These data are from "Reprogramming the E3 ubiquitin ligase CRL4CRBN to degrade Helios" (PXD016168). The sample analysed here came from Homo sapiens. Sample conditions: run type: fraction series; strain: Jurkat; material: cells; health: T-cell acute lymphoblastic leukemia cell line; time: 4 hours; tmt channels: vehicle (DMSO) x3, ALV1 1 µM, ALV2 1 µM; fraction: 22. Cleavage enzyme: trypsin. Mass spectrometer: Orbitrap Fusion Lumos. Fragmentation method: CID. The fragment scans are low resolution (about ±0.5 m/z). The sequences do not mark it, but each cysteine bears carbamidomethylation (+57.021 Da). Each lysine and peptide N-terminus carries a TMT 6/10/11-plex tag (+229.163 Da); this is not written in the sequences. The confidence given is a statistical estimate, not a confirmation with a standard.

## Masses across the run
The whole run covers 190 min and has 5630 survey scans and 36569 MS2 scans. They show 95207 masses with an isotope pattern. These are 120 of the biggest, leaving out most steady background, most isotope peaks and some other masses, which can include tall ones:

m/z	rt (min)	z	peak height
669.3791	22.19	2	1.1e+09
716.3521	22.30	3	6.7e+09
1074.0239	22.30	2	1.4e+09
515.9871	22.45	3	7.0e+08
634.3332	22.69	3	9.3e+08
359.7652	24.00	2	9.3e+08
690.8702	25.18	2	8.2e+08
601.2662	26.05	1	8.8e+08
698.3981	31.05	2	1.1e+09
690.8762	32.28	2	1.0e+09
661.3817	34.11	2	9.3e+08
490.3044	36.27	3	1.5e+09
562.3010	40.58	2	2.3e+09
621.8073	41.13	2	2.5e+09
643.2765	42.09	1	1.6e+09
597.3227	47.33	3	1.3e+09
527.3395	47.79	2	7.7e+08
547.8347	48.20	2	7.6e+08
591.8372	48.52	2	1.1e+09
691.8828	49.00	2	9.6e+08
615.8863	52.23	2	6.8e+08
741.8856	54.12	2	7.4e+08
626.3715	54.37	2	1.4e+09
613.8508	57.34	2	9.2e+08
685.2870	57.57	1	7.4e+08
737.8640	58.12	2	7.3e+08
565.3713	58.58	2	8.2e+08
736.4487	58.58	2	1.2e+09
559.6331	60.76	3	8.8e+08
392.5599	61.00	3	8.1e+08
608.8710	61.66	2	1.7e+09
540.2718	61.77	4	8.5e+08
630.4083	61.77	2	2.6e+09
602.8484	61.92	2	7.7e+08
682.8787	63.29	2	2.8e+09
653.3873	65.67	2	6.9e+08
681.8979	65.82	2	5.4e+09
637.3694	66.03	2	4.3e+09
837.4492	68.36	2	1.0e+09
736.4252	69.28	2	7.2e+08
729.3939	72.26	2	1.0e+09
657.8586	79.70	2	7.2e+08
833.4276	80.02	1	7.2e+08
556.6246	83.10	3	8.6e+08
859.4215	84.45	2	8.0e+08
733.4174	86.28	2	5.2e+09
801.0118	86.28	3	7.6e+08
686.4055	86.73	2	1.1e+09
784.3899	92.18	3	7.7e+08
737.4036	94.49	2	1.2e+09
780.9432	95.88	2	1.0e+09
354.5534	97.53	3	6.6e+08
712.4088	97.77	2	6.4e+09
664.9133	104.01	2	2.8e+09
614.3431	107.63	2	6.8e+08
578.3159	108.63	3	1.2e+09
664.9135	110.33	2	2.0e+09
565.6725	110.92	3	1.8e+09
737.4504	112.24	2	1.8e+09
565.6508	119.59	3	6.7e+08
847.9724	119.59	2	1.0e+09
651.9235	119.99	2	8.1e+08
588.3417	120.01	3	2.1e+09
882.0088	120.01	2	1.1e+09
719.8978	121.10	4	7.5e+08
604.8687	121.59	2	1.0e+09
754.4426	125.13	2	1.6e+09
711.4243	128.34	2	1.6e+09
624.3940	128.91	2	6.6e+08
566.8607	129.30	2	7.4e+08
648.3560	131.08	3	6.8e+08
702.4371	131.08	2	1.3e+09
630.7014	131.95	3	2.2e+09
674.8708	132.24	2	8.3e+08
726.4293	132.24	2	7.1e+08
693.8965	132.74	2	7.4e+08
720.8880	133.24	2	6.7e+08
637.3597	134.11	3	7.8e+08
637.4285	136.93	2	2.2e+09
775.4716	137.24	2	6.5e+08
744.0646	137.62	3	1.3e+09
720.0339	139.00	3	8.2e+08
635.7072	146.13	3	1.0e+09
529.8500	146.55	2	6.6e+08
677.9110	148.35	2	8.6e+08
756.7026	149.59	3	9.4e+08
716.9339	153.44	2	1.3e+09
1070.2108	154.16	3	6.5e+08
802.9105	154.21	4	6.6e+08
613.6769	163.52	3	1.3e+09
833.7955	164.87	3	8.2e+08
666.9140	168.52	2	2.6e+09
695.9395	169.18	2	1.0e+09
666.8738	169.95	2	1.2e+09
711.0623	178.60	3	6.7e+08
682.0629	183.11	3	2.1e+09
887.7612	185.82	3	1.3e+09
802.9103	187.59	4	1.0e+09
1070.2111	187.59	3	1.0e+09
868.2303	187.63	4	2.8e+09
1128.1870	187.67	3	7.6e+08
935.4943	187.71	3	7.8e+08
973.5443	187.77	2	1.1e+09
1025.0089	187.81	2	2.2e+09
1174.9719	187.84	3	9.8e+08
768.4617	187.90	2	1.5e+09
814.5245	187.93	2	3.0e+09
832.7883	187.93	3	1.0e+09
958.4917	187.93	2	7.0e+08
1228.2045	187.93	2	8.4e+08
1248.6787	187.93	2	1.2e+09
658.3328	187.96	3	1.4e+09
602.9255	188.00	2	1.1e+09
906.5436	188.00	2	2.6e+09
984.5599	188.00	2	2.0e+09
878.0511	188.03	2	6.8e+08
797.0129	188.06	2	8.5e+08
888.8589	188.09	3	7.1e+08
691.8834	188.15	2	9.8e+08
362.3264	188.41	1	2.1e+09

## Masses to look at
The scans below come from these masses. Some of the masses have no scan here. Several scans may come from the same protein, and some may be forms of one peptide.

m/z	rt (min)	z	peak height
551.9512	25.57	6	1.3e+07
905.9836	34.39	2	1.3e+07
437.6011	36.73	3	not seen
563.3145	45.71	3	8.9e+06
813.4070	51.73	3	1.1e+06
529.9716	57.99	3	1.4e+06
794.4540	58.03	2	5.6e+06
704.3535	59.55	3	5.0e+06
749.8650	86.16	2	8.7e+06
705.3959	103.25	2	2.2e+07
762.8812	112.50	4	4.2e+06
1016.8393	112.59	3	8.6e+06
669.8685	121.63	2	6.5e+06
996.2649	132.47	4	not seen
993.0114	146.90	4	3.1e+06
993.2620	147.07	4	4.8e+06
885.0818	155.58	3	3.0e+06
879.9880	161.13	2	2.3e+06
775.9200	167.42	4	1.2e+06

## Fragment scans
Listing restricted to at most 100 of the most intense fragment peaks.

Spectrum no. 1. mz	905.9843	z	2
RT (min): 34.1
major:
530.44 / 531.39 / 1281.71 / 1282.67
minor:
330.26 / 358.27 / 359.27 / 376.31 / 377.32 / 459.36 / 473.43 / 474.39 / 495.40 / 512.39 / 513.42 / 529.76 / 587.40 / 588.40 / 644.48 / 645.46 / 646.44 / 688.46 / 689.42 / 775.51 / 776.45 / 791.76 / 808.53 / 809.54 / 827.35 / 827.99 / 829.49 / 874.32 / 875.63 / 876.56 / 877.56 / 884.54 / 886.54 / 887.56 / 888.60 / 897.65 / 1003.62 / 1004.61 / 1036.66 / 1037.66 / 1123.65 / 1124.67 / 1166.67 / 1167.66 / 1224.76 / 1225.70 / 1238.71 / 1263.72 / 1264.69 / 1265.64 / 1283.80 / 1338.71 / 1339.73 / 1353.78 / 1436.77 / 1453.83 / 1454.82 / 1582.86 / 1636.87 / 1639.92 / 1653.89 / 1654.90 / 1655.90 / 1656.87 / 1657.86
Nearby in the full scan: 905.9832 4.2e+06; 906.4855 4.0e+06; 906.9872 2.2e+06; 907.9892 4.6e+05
Candidates, best first:
* QTQTSEVYDGPK, 0.99
Fragment matches:
376.31	y1
473.43	y2
530.44	y3
645.46	y4
808.53	y5
1123.65	y8
1224.76	y9
1453.83	y11
358.27	b1
459.36	b2
587.40	b3
688.46	b4
775.51	b5
1003.62	b7
1166.67	b8
1281.71	b9
1338.71	b10
512.39	y3-18
886.54	b6-18
1263.72	b9-18
1264.69	b9-17
330.26	a1
876.56	a6
377.32	y1 M+1
474.39	y2 M+1
531.39	y3 M+1
646.44	y4 M+1
689.42	b4 M+1
1265.64	b9-17 M+1

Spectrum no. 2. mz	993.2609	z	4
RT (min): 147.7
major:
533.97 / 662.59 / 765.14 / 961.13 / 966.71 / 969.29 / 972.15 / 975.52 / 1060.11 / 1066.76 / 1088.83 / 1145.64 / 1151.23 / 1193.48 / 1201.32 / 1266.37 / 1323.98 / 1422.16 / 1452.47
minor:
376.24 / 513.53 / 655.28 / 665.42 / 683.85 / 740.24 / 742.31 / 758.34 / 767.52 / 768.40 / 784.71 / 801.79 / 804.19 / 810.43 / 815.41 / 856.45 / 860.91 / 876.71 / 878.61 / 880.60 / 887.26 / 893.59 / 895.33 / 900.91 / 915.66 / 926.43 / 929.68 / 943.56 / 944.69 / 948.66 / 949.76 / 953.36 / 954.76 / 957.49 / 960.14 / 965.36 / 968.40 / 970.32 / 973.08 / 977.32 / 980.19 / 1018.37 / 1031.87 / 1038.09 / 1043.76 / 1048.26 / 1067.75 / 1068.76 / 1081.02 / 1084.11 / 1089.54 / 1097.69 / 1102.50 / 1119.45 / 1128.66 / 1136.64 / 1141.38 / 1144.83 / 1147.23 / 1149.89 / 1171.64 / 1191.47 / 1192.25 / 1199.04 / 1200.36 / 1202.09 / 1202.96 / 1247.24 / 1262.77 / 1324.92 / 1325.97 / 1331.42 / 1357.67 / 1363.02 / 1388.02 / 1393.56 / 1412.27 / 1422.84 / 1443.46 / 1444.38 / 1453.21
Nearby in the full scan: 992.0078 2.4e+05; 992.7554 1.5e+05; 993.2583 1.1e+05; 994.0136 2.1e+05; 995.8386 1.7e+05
Candidates, best first:
* NDQNNCPVKPCYLNILEDEQPLNSAAHK as its M+1 isotope, 0.95
Fragment matches:
376.24	y1
513.53	y2
856.45	y6
1066.76	y8
954.76	y15^2+
966.71	y21^3+
815.41	b5
975.52	b6
1171.64	b8
765.14	b9^2+
893.59	b11^2+
1031.87	b13^2+
1088.83	b14^2+
1266.37	b17^2+
1452.47	b20^2+
957.49	b6-18
1323.98	b18^2+ or y10
1067.75	y8 M+1

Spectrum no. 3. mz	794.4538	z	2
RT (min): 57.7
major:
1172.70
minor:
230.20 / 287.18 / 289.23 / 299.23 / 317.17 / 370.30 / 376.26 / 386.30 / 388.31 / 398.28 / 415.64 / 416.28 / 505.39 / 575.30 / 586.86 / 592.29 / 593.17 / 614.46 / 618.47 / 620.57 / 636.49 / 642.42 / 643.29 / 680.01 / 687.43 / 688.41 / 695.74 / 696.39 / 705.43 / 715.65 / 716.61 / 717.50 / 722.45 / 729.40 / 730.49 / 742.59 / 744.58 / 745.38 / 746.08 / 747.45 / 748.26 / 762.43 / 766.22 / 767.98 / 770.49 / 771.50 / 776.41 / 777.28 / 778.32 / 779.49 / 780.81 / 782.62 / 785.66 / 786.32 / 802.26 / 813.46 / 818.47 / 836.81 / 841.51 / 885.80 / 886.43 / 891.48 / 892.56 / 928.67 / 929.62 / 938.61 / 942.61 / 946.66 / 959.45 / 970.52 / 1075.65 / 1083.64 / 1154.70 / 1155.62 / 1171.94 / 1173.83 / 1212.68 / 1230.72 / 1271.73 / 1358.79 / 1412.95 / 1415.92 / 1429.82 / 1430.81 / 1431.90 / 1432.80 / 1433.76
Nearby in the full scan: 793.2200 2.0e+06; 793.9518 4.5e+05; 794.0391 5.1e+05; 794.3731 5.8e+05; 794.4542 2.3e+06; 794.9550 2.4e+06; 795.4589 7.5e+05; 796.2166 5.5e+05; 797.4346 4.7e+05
Candidates, best first:
* SVPEQAELEK, 0.99
Fragment matches:
376.26	y1
505.39	y2
618.47	y3
747.45	y4
818.47	y5
946.66	y6
1075.65	y7
1172.70	y8
586.86	y8^2+
1271.73	y9
636.49	y9^2+
317.17	b1
416.28	b2
642.42	b4
770.49	b5
841.51	b6
970.52	b7
1083.64	b8
1212.68	b9
730.49	y4-17
929.62	y6-17
1154.70	y8-18
398.28	b2-18
289.23	a1
388.31	a2
785.66	prec-18^2+
643.29	b4 M+1
771.50	b5 M+1
1173.83	y8 M+1

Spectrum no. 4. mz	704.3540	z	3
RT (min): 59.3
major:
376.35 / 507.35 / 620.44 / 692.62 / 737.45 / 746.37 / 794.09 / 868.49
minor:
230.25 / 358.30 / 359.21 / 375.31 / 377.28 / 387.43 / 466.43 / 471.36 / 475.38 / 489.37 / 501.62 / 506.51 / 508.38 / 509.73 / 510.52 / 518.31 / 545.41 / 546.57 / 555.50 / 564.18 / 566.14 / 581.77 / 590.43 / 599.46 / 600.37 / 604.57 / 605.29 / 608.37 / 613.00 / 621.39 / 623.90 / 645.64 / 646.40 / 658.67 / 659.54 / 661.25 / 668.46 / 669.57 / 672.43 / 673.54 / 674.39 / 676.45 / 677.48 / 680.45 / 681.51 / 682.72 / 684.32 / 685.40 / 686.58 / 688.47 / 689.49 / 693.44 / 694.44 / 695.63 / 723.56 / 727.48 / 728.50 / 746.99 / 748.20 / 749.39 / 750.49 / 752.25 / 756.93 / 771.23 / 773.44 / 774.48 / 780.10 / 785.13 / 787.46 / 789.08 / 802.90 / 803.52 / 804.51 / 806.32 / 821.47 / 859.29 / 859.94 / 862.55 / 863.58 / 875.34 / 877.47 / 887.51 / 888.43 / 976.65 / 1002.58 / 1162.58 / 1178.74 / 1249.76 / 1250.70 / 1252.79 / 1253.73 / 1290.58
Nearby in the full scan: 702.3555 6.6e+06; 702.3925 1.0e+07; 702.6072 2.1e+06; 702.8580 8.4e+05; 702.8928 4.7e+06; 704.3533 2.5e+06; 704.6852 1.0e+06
Candidates, best first:
* QLQQCDCQNSLMK, 0.99
Fragment matches:
376.35	y1
507.35	y2
620.44	y3
475.38	y6^2+
692.62	y9^2+
756.93	y10^2+
877.47	y12^2+
471.36	b2
599.46	b3
727.48	b4
887.51	b5
1002.58	b6
1162.58	b7
1290.58	b8
645.64	b8^2+
746.37	b10^2+
802.90	b11^2+
489.37	y2-18
689.49	y4-18
737.45	b10-18^2+
794.09	b11-18^2+
868.49	b12^2+ or y12-18^2+
377.28	y1 M+1
508.38	y2 M+1
600.37	b3 M+1
621.39	y3 M+1
728.50	b4 M+1
888.43	b5 M+1

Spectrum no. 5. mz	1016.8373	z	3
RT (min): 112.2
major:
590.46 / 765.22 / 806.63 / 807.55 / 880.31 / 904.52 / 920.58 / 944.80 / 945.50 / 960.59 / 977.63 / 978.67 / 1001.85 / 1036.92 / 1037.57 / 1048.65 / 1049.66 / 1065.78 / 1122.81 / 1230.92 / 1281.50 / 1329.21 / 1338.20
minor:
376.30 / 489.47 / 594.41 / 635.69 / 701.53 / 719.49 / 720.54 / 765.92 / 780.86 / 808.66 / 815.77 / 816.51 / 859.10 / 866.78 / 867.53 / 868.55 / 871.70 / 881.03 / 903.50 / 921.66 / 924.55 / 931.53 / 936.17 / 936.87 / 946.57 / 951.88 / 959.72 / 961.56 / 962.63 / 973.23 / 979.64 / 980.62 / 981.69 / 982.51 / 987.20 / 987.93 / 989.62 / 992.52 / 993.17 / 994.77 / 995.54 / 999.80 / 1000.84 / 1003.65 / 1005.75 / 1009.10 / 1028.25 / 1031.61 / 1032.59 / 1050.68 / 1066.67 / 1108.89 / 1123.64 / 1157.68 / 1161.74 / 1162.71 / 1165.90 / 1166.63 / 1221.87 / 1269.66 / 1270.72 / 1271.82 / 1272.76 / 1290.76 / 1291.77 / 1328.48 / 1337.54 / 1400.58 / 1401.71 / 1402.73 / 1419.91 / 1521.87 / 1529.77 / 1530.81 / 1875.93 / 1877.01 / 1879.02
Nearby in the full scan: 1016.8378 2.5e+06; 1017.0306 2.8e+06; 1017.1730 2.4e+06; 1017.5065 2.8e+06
Candidates, best first:
* NHLSGEICEMQTEELAGNSETLK, 0.99
Fragment matches:
376.30	y1
590.46	y3
719.49	y4
806.63	y5
920.58	y6
977.63	y7
1048.65	y8
1161.74	y9
1290.76	y10
1419.91	y11
594.41	b3
867.53	b6
1269.66	b9
1400.58	b10
765.22	b11^2+
815.77	b12^2+
880.31	b13^2+
944.80	b14^2+
1036.92	b16^2+
1165.90	b19^2+
1337.54	b22^2+
903.50	y6-17
960.59	y7-17
1031.61	y8-17
1272.76	y10-18
489.47	y2 or y7^2+
701.53	y4-18 or y11-18^2+
720.54	y4 M+1
868.55	b6 M+1
921.66	y6 M+1
961.56	y7-17 M+1
1032.59	y8-17 M+1
1049.66	y8 M+1
1291.77	y10 M+1

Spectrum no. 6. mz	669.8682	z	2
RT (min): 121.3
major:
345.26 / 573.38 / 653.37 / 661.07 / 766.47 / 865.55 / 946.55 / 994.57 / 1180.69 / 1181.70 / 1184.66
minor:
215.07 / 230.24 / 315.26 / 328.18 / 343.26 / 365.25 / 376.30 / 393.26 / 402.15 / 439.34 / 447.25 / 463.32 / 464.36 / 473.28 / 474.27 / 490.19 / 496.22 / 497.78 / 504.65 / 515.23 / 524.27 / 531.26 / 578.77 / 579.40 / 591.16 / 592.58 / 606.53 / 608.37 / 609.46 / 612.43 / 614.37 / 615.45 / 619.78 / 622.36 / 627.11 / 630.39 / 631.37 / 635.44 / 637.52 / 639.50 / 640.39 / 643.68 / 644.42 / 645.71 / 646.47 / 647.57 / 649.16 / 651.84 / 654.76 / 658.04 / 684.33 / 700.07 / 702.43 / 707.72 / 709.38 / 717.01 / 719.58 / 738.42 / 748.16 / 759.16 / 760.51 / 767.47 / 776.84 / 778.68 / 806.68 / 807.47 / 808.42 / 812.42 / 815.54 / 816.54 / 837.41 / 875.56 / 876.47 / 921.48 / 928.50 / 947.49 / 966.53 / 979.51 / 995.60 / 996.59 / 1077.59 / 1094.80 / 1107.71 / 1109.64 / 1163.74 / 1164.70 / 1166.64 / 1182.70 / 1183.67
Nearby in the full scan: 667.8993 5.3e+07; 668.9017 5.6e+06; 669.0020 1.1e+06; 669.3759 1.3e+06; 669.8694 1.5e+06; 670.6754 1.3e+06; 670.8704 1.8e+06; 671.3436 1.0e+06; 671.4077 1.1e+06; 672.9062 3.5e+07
Candidates, best first:
* YMLEVEIGR, 0.99
Fragment matches:
345.26	y3
573.38	y5
702.43	y6
815.54	y7
946.55	y8
393.26	b1
524.27	b2
637.52	b3
766.47	b4
865.55	b5
994.57	b6
1107.71	b7
1164.70	b8
684.33	y6-18
928.50	y8-18
365.25	a1
609.46	a3
738.42	a4
966.53	a6
661.07	prec-18^2+
767.47	b4 M+1
816.54	y7 M+1
947.49	y8 M+1
995.60	b6 M+1

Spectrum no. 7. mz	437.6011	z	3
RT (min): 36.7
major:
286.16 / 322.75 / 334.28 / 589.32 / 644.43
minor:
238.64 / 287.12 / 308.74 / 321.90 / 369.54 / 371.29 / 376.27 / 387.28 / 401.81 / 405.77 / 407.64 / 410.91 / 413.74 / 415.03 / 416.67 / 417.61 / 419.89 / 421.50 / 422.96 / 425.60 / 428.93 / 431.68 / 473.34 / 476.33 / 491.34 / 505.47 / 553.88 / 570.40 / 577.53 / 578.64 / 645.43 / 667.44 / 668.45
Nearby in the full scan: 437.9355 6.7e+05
Candidates, best first:
* VM[Oxidation]PAPPPK, 0.99
Fragment matches:
376.27	y1
473.34	y2
570.40	y3
286.16	y3^2+
667.44	y4
334.28	y4^2+
476.33	b2
644.43	b4
322.75	b4^2+
371.29	b5^2+
419.89	b6^2+
645.43	b4 M+1
668.45	y4 M+1

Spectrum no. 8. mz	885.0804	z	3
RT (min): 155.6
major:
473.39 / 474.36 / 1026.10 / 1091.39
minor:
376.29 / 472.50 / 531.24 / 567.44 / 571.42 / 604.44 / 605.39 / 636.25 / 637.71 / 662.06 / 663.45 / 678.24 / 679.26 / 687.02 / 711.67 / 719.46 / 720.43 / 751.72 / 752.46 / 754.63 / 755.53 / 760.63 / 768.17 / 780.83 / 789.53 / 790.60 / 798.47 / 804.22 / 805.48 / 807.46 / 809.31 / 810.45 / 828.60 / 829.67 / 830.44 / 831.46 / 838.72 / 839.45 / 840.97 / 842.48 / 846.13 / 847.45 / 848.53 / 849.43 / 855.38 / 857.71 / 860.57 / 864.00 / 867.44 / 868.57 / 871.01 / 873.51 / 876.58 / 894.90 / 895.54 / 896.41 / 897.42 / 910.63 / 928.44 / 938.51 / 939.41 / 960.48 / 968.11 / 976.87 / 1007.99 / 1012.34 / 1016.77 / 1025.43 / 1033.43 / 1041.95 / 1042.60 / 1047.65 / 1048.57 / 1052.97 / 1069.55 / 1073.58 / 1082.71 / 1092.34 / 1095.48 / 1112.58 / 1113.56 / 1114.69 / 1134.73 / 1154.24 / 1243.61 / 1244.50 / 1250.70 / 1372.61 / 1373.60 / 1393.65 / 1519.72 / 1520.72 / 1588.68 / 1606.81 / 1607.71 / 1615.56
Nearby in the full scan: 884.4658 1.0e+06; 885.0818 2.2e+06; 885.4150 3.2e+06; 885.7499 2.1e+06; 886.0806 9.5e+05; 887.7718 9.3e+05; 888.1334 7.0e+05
Candidates, best first:
* S[Phospho]VASNQSEMEFSSLQDMPK, 0.70
* SVAS[Phospho]NQSEMEFSSLQDMPK, 0.25
The doubt is over which residue is modified.
Fragment matches for the leading candidate:
376.29	y1
473.39	y2
604.44	y3
719.46	y4
1047.65	y7
1134.73	y8
567.44	b3
1112.58	b8
1243.61	b9
1372.61	b10
687.02	b10^2+
1519.72	b11
760.63	b11^2+
1606.81	b12
804.22	b12^2+
968.11	b15^2+
1025.43	b16^2+
1091.39	b17^2+
830.44	y5-17
1095.48	b8-17
1588.68	b12-18
976.87	b16-98^2+
1016.77	b16-18^2+
847.45	y5 or b13^2+
474.36	y2 M+1
605.39	y3 M+1
720.43	y4 M+1
831.46	y5-17 M+1
1113.56	b8 M+1
1244.50	b9 M+1
1373.60	b10 M+1
1607.71	b12 M+1

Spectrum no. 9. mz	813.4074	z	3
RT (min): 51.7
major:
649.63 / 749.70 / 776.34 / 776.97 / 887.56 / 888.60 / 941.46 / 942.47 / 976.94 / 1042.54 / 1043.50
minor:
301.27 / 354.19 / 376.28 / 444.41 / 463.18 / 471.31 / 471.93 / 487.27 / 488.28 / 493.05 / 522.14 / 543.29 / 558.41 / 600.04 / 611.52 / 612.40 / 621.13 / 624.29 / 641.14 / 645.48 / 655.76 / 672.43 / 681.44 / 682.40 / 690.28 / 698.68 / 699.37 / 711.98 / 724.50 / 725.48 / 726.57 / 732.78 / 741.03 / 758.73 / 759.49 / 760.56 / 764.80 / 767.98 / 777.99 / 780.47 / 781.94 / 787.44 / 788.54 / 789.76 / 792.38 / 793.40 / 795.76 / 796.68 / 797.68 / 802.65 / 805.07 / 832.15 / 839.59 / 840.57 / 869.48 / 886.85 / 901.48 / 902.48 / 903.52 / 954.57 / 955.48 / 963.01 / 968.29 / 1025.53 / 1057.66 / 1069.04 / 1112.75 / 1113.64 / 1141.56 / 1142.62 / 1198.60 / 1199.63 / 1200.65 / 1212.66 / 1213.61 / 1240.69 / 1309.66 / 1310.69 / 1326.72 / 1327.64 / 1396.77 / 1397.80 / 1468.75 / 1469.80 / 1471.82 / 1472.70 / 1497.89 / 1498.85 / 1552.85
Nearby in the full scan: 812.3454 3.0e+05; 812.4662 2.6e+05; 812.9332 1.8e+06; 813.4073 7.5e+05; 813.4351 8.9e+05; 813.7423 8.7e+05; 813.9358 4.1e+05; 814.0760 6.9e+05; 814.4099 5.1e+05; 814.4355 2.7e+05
Candidates, best first:
* QLSSNQPQQGVTPYGHPSHF, 0.99
Fragment matches:
487.27	y4
624.29	y5
681.44	y6
941.46	y8
1042.54	y9
1141.56	y10
1198.60	y11
600.04	y11^2+
1326.72	y12
776.34	y14^2+
558.41	b3
645.48	b4
759.49	b5
887.56	b6
1112.75	b8
1240.69	b9
649.63	b10^2+
1396.77	b11
699.37	b11^2+
1497.89	b12
749.70	b12^2+
976.94	b16^2+
758.73	b19^3+
1309.66	y12-17
869.48	b6-18
1212.66	a9
471.31	b2 or y8^2+
760.56	b5 M+1
888.60	b6 M+1
942.47	y8 M+1
1043.50	y9 M+1
1113.64	b8 M+1
1327.64	y12 M+1
1498.85	b12 M+1

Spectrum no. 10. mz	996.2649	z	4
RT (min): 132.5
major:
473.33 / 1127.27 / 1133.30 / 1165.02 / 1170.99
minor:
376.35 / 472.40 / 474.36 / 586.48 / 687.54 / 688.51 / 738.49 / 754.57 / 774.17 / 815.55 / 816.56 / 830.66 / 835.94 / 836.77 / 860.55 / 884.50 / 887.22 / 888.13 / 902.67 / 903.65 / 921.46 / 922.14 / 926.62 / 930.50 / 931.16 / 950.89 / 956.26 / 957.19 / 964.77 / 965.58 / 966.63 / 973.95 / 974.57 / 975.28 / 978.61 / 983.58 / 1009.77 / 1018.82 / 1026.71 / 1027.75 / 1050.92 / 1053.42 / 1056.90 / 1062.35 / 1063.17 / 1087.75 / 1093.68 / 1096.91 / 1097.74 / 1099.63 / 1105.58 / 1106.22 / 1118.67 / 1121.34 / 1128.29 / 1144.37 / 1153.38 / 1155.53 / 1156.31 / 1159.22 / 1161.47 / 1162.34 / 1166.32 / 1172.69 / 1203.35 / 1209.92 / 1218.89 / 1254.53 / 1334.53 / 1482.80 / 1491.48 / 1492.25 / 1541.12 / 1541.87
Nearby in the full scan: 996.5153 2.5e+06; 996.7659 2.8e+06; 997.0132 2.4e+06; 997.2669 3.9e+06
Candidates, best first:
* DHSSSIGCLSSDAIISSPENTHAANSIVSQTIPK, 0.99
Fragment matches:
376.35	y1
473.33	y2
586.48	y3
687.54	y4
902.67	y6
1018.82	y17^2+
1062.35	y18^2+
1105.58	y19^2+
1162.34	y20^2+
738.49	b12^2+
774.17	b13^2+
830.66	b14^2+
887.22	b15^2+
930.50	b16^2+
973.95	b17^2+
1491.48	b27^2+
1541.12	b28^2+
1099.63	b30^3+
1133.30	b31^3+
1170.99	b32^3+
474.36	y2 M+1
688.51	y4 M+1
903.65	y6 M+1

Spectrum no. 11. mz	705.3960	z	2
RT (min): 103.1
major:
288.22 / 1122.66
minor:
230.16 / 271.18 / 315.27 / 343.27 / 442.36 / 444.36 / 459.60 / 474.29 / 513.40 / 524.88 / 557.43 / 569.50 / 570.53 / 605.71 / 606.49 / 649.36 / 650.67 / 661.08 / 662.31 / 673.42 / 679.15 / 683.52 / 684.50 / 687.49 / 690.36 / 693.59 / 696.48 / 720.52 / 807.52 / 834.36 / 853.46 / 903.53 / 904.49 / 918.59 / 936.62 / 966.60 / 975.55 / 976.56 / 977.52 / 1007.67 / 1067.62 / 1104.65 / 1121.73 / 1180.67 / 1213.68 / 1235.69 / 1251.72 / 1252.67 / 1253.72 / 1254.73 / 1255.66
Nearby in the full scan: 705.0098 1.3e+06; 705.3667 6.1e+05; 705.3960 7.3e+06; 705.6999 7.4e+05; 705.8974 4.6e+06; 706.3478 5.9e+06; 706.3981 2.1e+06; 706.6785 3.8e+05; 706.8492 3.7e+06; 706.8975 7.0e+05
Candidates, best first:
* LTIYSEADLR, 0.99
Fragment matches:
288.22	y2
474.29	y4
690.36	y6
853.46	y7
966.60	y8
1067.62	y9
343.27	b1
444.36	b2
557.43	b3
720.52	b4
807.52	b5
936.62	b6
1007.67	b7
1122.66	b8
1235.69	b9
271.18	y2-17
673.42	y6-17
918.59	b6-18
1104.65	b8-18
696.48	prec-18^2+

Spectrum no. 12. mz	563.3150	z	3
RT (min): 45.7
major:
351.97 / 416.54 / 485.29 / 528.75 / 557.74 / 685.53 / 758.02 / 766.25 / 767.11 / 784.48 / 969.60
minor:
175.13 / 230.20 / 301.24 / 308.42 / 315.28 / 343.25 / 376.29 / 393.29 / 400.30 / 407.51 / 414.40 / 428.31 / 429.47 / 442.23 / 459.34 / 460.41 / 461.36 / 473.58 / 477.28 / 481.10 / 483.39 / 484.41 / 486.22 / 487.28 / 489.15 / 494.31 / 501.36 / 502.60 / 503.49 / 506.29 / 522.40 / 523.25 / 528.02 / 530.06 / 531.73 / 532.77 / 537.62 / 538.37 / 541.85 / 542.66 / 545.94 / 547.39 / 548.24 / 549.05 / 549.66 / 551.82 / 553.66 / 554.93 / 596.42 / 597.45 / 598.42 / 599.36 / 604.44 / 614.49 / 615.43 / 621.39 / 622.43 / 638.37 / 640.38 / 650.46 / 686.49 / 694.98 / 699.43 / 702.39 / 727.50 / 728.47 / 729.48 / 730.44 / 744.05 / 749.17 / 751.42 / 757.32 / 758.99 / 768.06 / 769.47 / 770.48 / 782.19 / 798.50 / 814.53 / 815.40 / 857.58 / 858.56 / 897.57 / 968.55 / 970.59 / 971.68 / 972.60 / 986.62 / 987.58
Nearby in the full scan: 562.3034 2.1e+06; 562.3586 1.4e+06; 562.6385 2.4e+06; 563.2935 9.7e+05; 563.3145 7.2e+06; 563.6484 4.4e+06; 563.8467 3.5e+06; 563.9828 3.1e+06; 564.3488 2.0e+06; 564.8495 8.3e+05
Candidates, best first:
* ALSLNEESLGNRR, 0.99
Fragment matches:
175.13	y1
502.60	y4
702.39	y6
351.97	y6^2+
416.54	y7^2+
301.24	b1
414.40	b2
501.36	b3
614.49	b4
728.47	b5
857.58	b6
986.62	b7
622.43	b10^2+
598.42	y5-17
483.39	b3-18
596.42	b4-18
968.55	b7-18
685.53	y12-18^2+ or y6-17
557.74	prec-18^3+
503.49	y4 M+1

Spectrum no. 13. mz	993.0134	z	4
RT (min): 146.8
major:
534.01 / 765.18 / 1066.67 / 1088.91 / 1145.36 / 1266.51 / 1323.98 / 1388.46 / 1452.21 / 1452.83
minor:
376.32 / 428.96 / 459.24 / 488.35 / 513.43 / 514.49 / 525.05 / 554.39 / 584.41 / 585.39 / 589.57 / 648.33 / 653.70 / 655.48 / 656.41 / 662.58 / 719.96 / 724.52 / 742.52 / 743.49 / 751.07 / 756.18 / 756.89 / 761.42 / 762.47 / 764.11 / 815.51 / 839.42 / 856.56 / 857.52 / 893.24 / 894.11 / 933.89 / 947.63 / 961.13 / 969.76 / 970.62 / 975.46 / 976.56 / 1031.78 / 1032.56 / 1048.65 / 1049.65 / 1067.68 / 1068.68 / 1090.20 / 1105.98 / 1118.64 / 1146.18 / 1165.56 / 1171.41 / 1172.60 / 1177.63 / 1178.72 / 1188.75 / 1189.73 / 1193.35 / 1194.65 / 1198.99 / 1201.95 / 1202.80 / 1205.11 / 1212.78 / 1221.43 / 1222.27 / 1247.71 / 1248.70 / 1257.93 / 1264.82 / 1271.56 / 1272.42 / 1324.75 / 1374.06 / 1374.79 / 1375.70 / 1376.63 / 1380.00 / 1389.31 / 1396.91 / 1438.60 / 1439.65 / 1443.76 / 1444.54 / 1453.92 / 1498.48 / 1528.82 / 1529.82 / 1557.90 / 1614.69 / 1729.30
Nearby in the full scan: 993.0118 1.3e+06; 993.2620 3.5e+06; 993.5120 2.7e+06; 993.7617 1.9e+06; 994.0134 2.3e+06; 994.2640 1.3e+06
Candidates, best first:
* NDQNNCPVKPCYLNILEDEQPLNSAAHK, 0.99
Fragment matches:
376.32	y1
513.43	y2
584.41	y3
655.48	y4
742.52	y5
856.56	y6
969.76	y7
1066.67	y8
534.01	y8^2+
1194.65	y9
719.96	y11^2+
1221.43	y19^2+
459.24	b2
815.51	b5
975.46	b6
1528.82	b9
765.18	b9^2+
1031.78	b13^2+
1088.91	b14^2+
1145.36	b15^2+
1201.95	b16^2+
1266.51	b17^2+
1323.98	b18^2+
1388.46	b19^2+
1452.21	b20^2+
1198.99	b27^3+
724.52	y5-18
1048.65	y8-18
1049.65	y8-17
1171.41	y26^3+ or b8
514.49	y2 M+1
585.39	y3 M+1
656.41	y4 M+1
743.49	y5 M+1
857.52	y6 M+1
970.62	y7 M+1
976.56	b6 M+1
1067.68	y8 M+1
1529.82	b9 M+1

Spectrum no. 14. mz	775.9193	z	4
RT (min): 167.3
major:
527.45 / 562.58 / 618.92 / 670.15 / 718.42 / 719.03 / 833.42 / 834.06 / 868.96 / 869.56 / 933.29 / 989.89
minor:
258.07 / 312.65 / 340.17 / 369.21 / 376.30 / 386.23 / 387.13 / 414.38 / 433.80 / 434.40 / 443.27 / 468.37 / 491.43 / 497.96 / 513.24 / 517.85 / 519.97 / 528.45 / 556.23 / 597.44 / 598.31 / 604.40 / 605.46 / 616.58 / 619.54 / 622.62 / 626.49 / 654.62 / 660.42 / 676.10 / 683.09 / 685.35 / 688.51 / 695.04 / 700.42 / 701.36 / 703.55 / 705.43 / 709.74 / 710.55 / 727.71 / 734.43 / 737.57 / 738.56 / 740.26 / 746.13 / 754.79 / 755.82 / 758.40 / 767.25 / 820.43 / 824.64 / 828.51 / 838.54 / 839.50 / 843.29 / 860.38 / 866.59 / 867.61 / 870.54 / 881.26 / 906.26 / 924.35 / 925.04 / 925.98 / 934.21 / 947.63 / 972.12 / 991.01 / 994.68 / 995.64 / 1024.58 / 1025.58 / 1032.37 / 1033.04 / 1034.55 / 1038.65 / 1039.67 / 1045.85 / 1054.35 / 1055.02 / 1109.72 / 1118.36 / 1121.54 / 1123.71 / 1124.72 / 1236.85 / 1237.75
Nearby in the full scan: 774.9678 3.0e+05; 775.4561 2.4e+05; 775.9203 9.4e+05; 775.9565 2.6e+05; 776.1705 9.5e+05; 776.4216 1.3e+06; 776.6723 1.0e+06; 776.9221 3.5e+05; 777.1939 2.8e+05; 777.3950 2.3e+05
Candidates, best first:
* ALLPLEQELQADPDSGRPLQGSLGPGGR, 0.99
Fragment matches:
386.23	y4
443.27	y5
700.42	y8
828.51	y9
1038.65	y11
670.15	y14^2+
517.85	y16^3+
833.42	y17^2+
868.96	y18^2+
933.29	y19^2+
989.89	y20^2+
660.42	y20^3+
1054.35	y21^2+
746.13	y22^3+
414.38	b2
527.45	b3
737.57	b5
866.59	b6
994.68	b7
1123.71	b8
562.58	b8^2+
1236.85	b9
618.92	b9^2+
683.09	b10^2+
1032.37	b17^2+
838.54	a6
718.42	b11^2+ or y15-18^2+
528.45	b3 M+1
701.36	y8 M+1
738.56	b5 M+1
867.61	b6 M+1
995.64	b7 M+1
1039.67	y11 M+1
1124.72	b8 M+1
1237.75	b9 M+1

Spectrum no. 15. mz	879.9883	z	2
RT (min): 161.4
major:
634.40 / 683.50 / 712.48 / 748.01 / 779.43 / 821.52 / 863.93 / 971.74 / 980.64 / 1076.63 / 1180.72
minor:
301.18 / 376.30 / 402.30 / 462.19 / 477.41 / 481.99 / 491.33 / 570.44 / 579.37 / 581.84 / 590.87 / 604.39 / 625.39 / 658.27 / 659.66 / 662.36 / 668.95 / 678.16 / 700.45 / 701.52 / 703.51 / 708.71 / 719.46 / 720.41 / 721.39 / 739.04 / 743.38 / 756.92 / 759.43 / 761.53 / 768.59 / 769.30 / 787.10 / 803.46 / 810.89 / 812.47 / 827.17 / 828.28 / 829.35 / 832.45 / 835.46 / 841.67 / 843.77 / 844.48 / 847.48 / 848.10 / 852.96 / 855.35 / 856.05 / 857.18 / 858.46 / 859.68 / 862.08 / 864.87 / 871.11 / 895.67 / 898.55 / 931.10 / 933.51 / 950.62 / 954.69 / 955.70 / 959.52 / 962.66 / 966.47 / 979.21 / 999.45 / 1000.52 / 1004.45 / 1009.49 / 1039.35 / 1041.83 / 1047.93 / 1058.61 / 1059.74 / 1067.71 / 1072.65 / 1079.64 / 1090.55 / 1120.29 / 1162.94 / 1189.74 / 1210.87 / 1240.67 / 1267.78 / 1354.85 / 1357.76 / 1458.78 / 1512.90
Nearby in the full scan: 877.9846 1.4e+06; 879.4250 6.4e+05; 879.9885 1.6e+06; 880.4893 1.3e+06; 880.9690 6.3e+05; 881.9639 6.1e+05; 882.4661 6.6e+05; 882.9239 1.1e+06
Candidates, best first:
* ATPALPTVSISSSAEV, 0.99
Fragment matches:
579.37	y6
779.43	y8
1076.63	y11
1189.74	y12
1357.76	y14
1458.78	y15
402.30	b2
570.44	b4
683.50	b5
980.64	b8
1067.71	b9
1180.72	b10
1267.78	b11
1354.85	b12
1512.90	b14
1058.61	y11-18
962.66	b8-18
871.11	prec-18^2+

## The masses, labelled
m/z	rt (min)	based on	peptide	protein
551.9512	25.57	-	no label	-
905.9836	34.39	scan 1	QTQTSEVYDGPK	PCM1
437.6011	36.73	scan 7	VM[Oxidation]PAPPPK	EIF4B
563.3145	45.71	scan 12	ALSLNEESLGNRR	EIF4B
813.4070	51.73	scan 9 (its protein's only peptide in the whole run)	QLSSNQPQQGVTPYGHPSHF	MED12L (rests on one peptide)
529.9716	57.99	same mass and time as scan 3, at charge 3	SVPEQAELEK	PCM1
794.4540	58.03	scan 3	SVPEQAELEK	PCM1
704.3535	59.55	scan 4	QLQQCDCQNSLMK	DOCK10
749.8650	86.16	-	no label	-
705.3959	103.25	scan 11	LTIYSEADLR	PCM1
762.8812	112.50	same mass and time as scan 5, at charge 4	NHLSGEICEMQTEELAGNSETLK	PCM1
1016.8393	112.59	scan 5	NHLSGEICEMQTEELAGNSETLK	PCM1
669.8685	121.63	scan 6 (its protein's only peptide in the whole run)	YMLEVEIGR	CST7 (rests on one peptide)
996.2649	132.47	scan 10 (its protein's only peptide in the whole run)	DHSSSIGCLSSDAIISSPENTHAANSIVSQTIPK	CCDC91 (rests on one peptide)
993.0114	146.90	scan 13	NDQNNCPVKPCYLNILEDEQPLNSAAHK	PCM1
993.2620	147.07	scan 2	NDQNNCPVKPCYLNILEDEQPLNSAAHK as its M+1 isotope	PCM1
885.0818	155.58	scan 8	S[Phospho]VASNQSEMEFSSLQDMPK (site uncertain)	CCAR2
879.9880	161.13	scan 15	ATPALPTVSISSSAEV	DOCK10
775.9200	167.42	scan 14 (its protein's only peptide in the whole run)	ALLPLEQELQADPDSGRPLQGSLGPGGR	PEX10 (rests on one peptide)

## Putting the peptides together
- Scans 1, 2, 3, 5, 11 and 13: 5 peptides of Pericentriolar material 1 protein (PCM1, Q15154). These scans cover residues 93-102, 1750-1761, 1862-1889, 1973-1982 and 1992-2014 of its 2024 residues.
- Scans 4 and 15: 2 peptides of Dedicator of cytokinesis protein 10 (DOCK10, Q96BY6). These scans cover residues 1504-1516 and 2171-2186 of its 2186 residues.
- Scans 7 and 12: 2 peptides of Eukaryotic translation initiation factor 4B (EIF4B, P23588). These scans cover residues 153-165 and 473-480 of its 611 residues.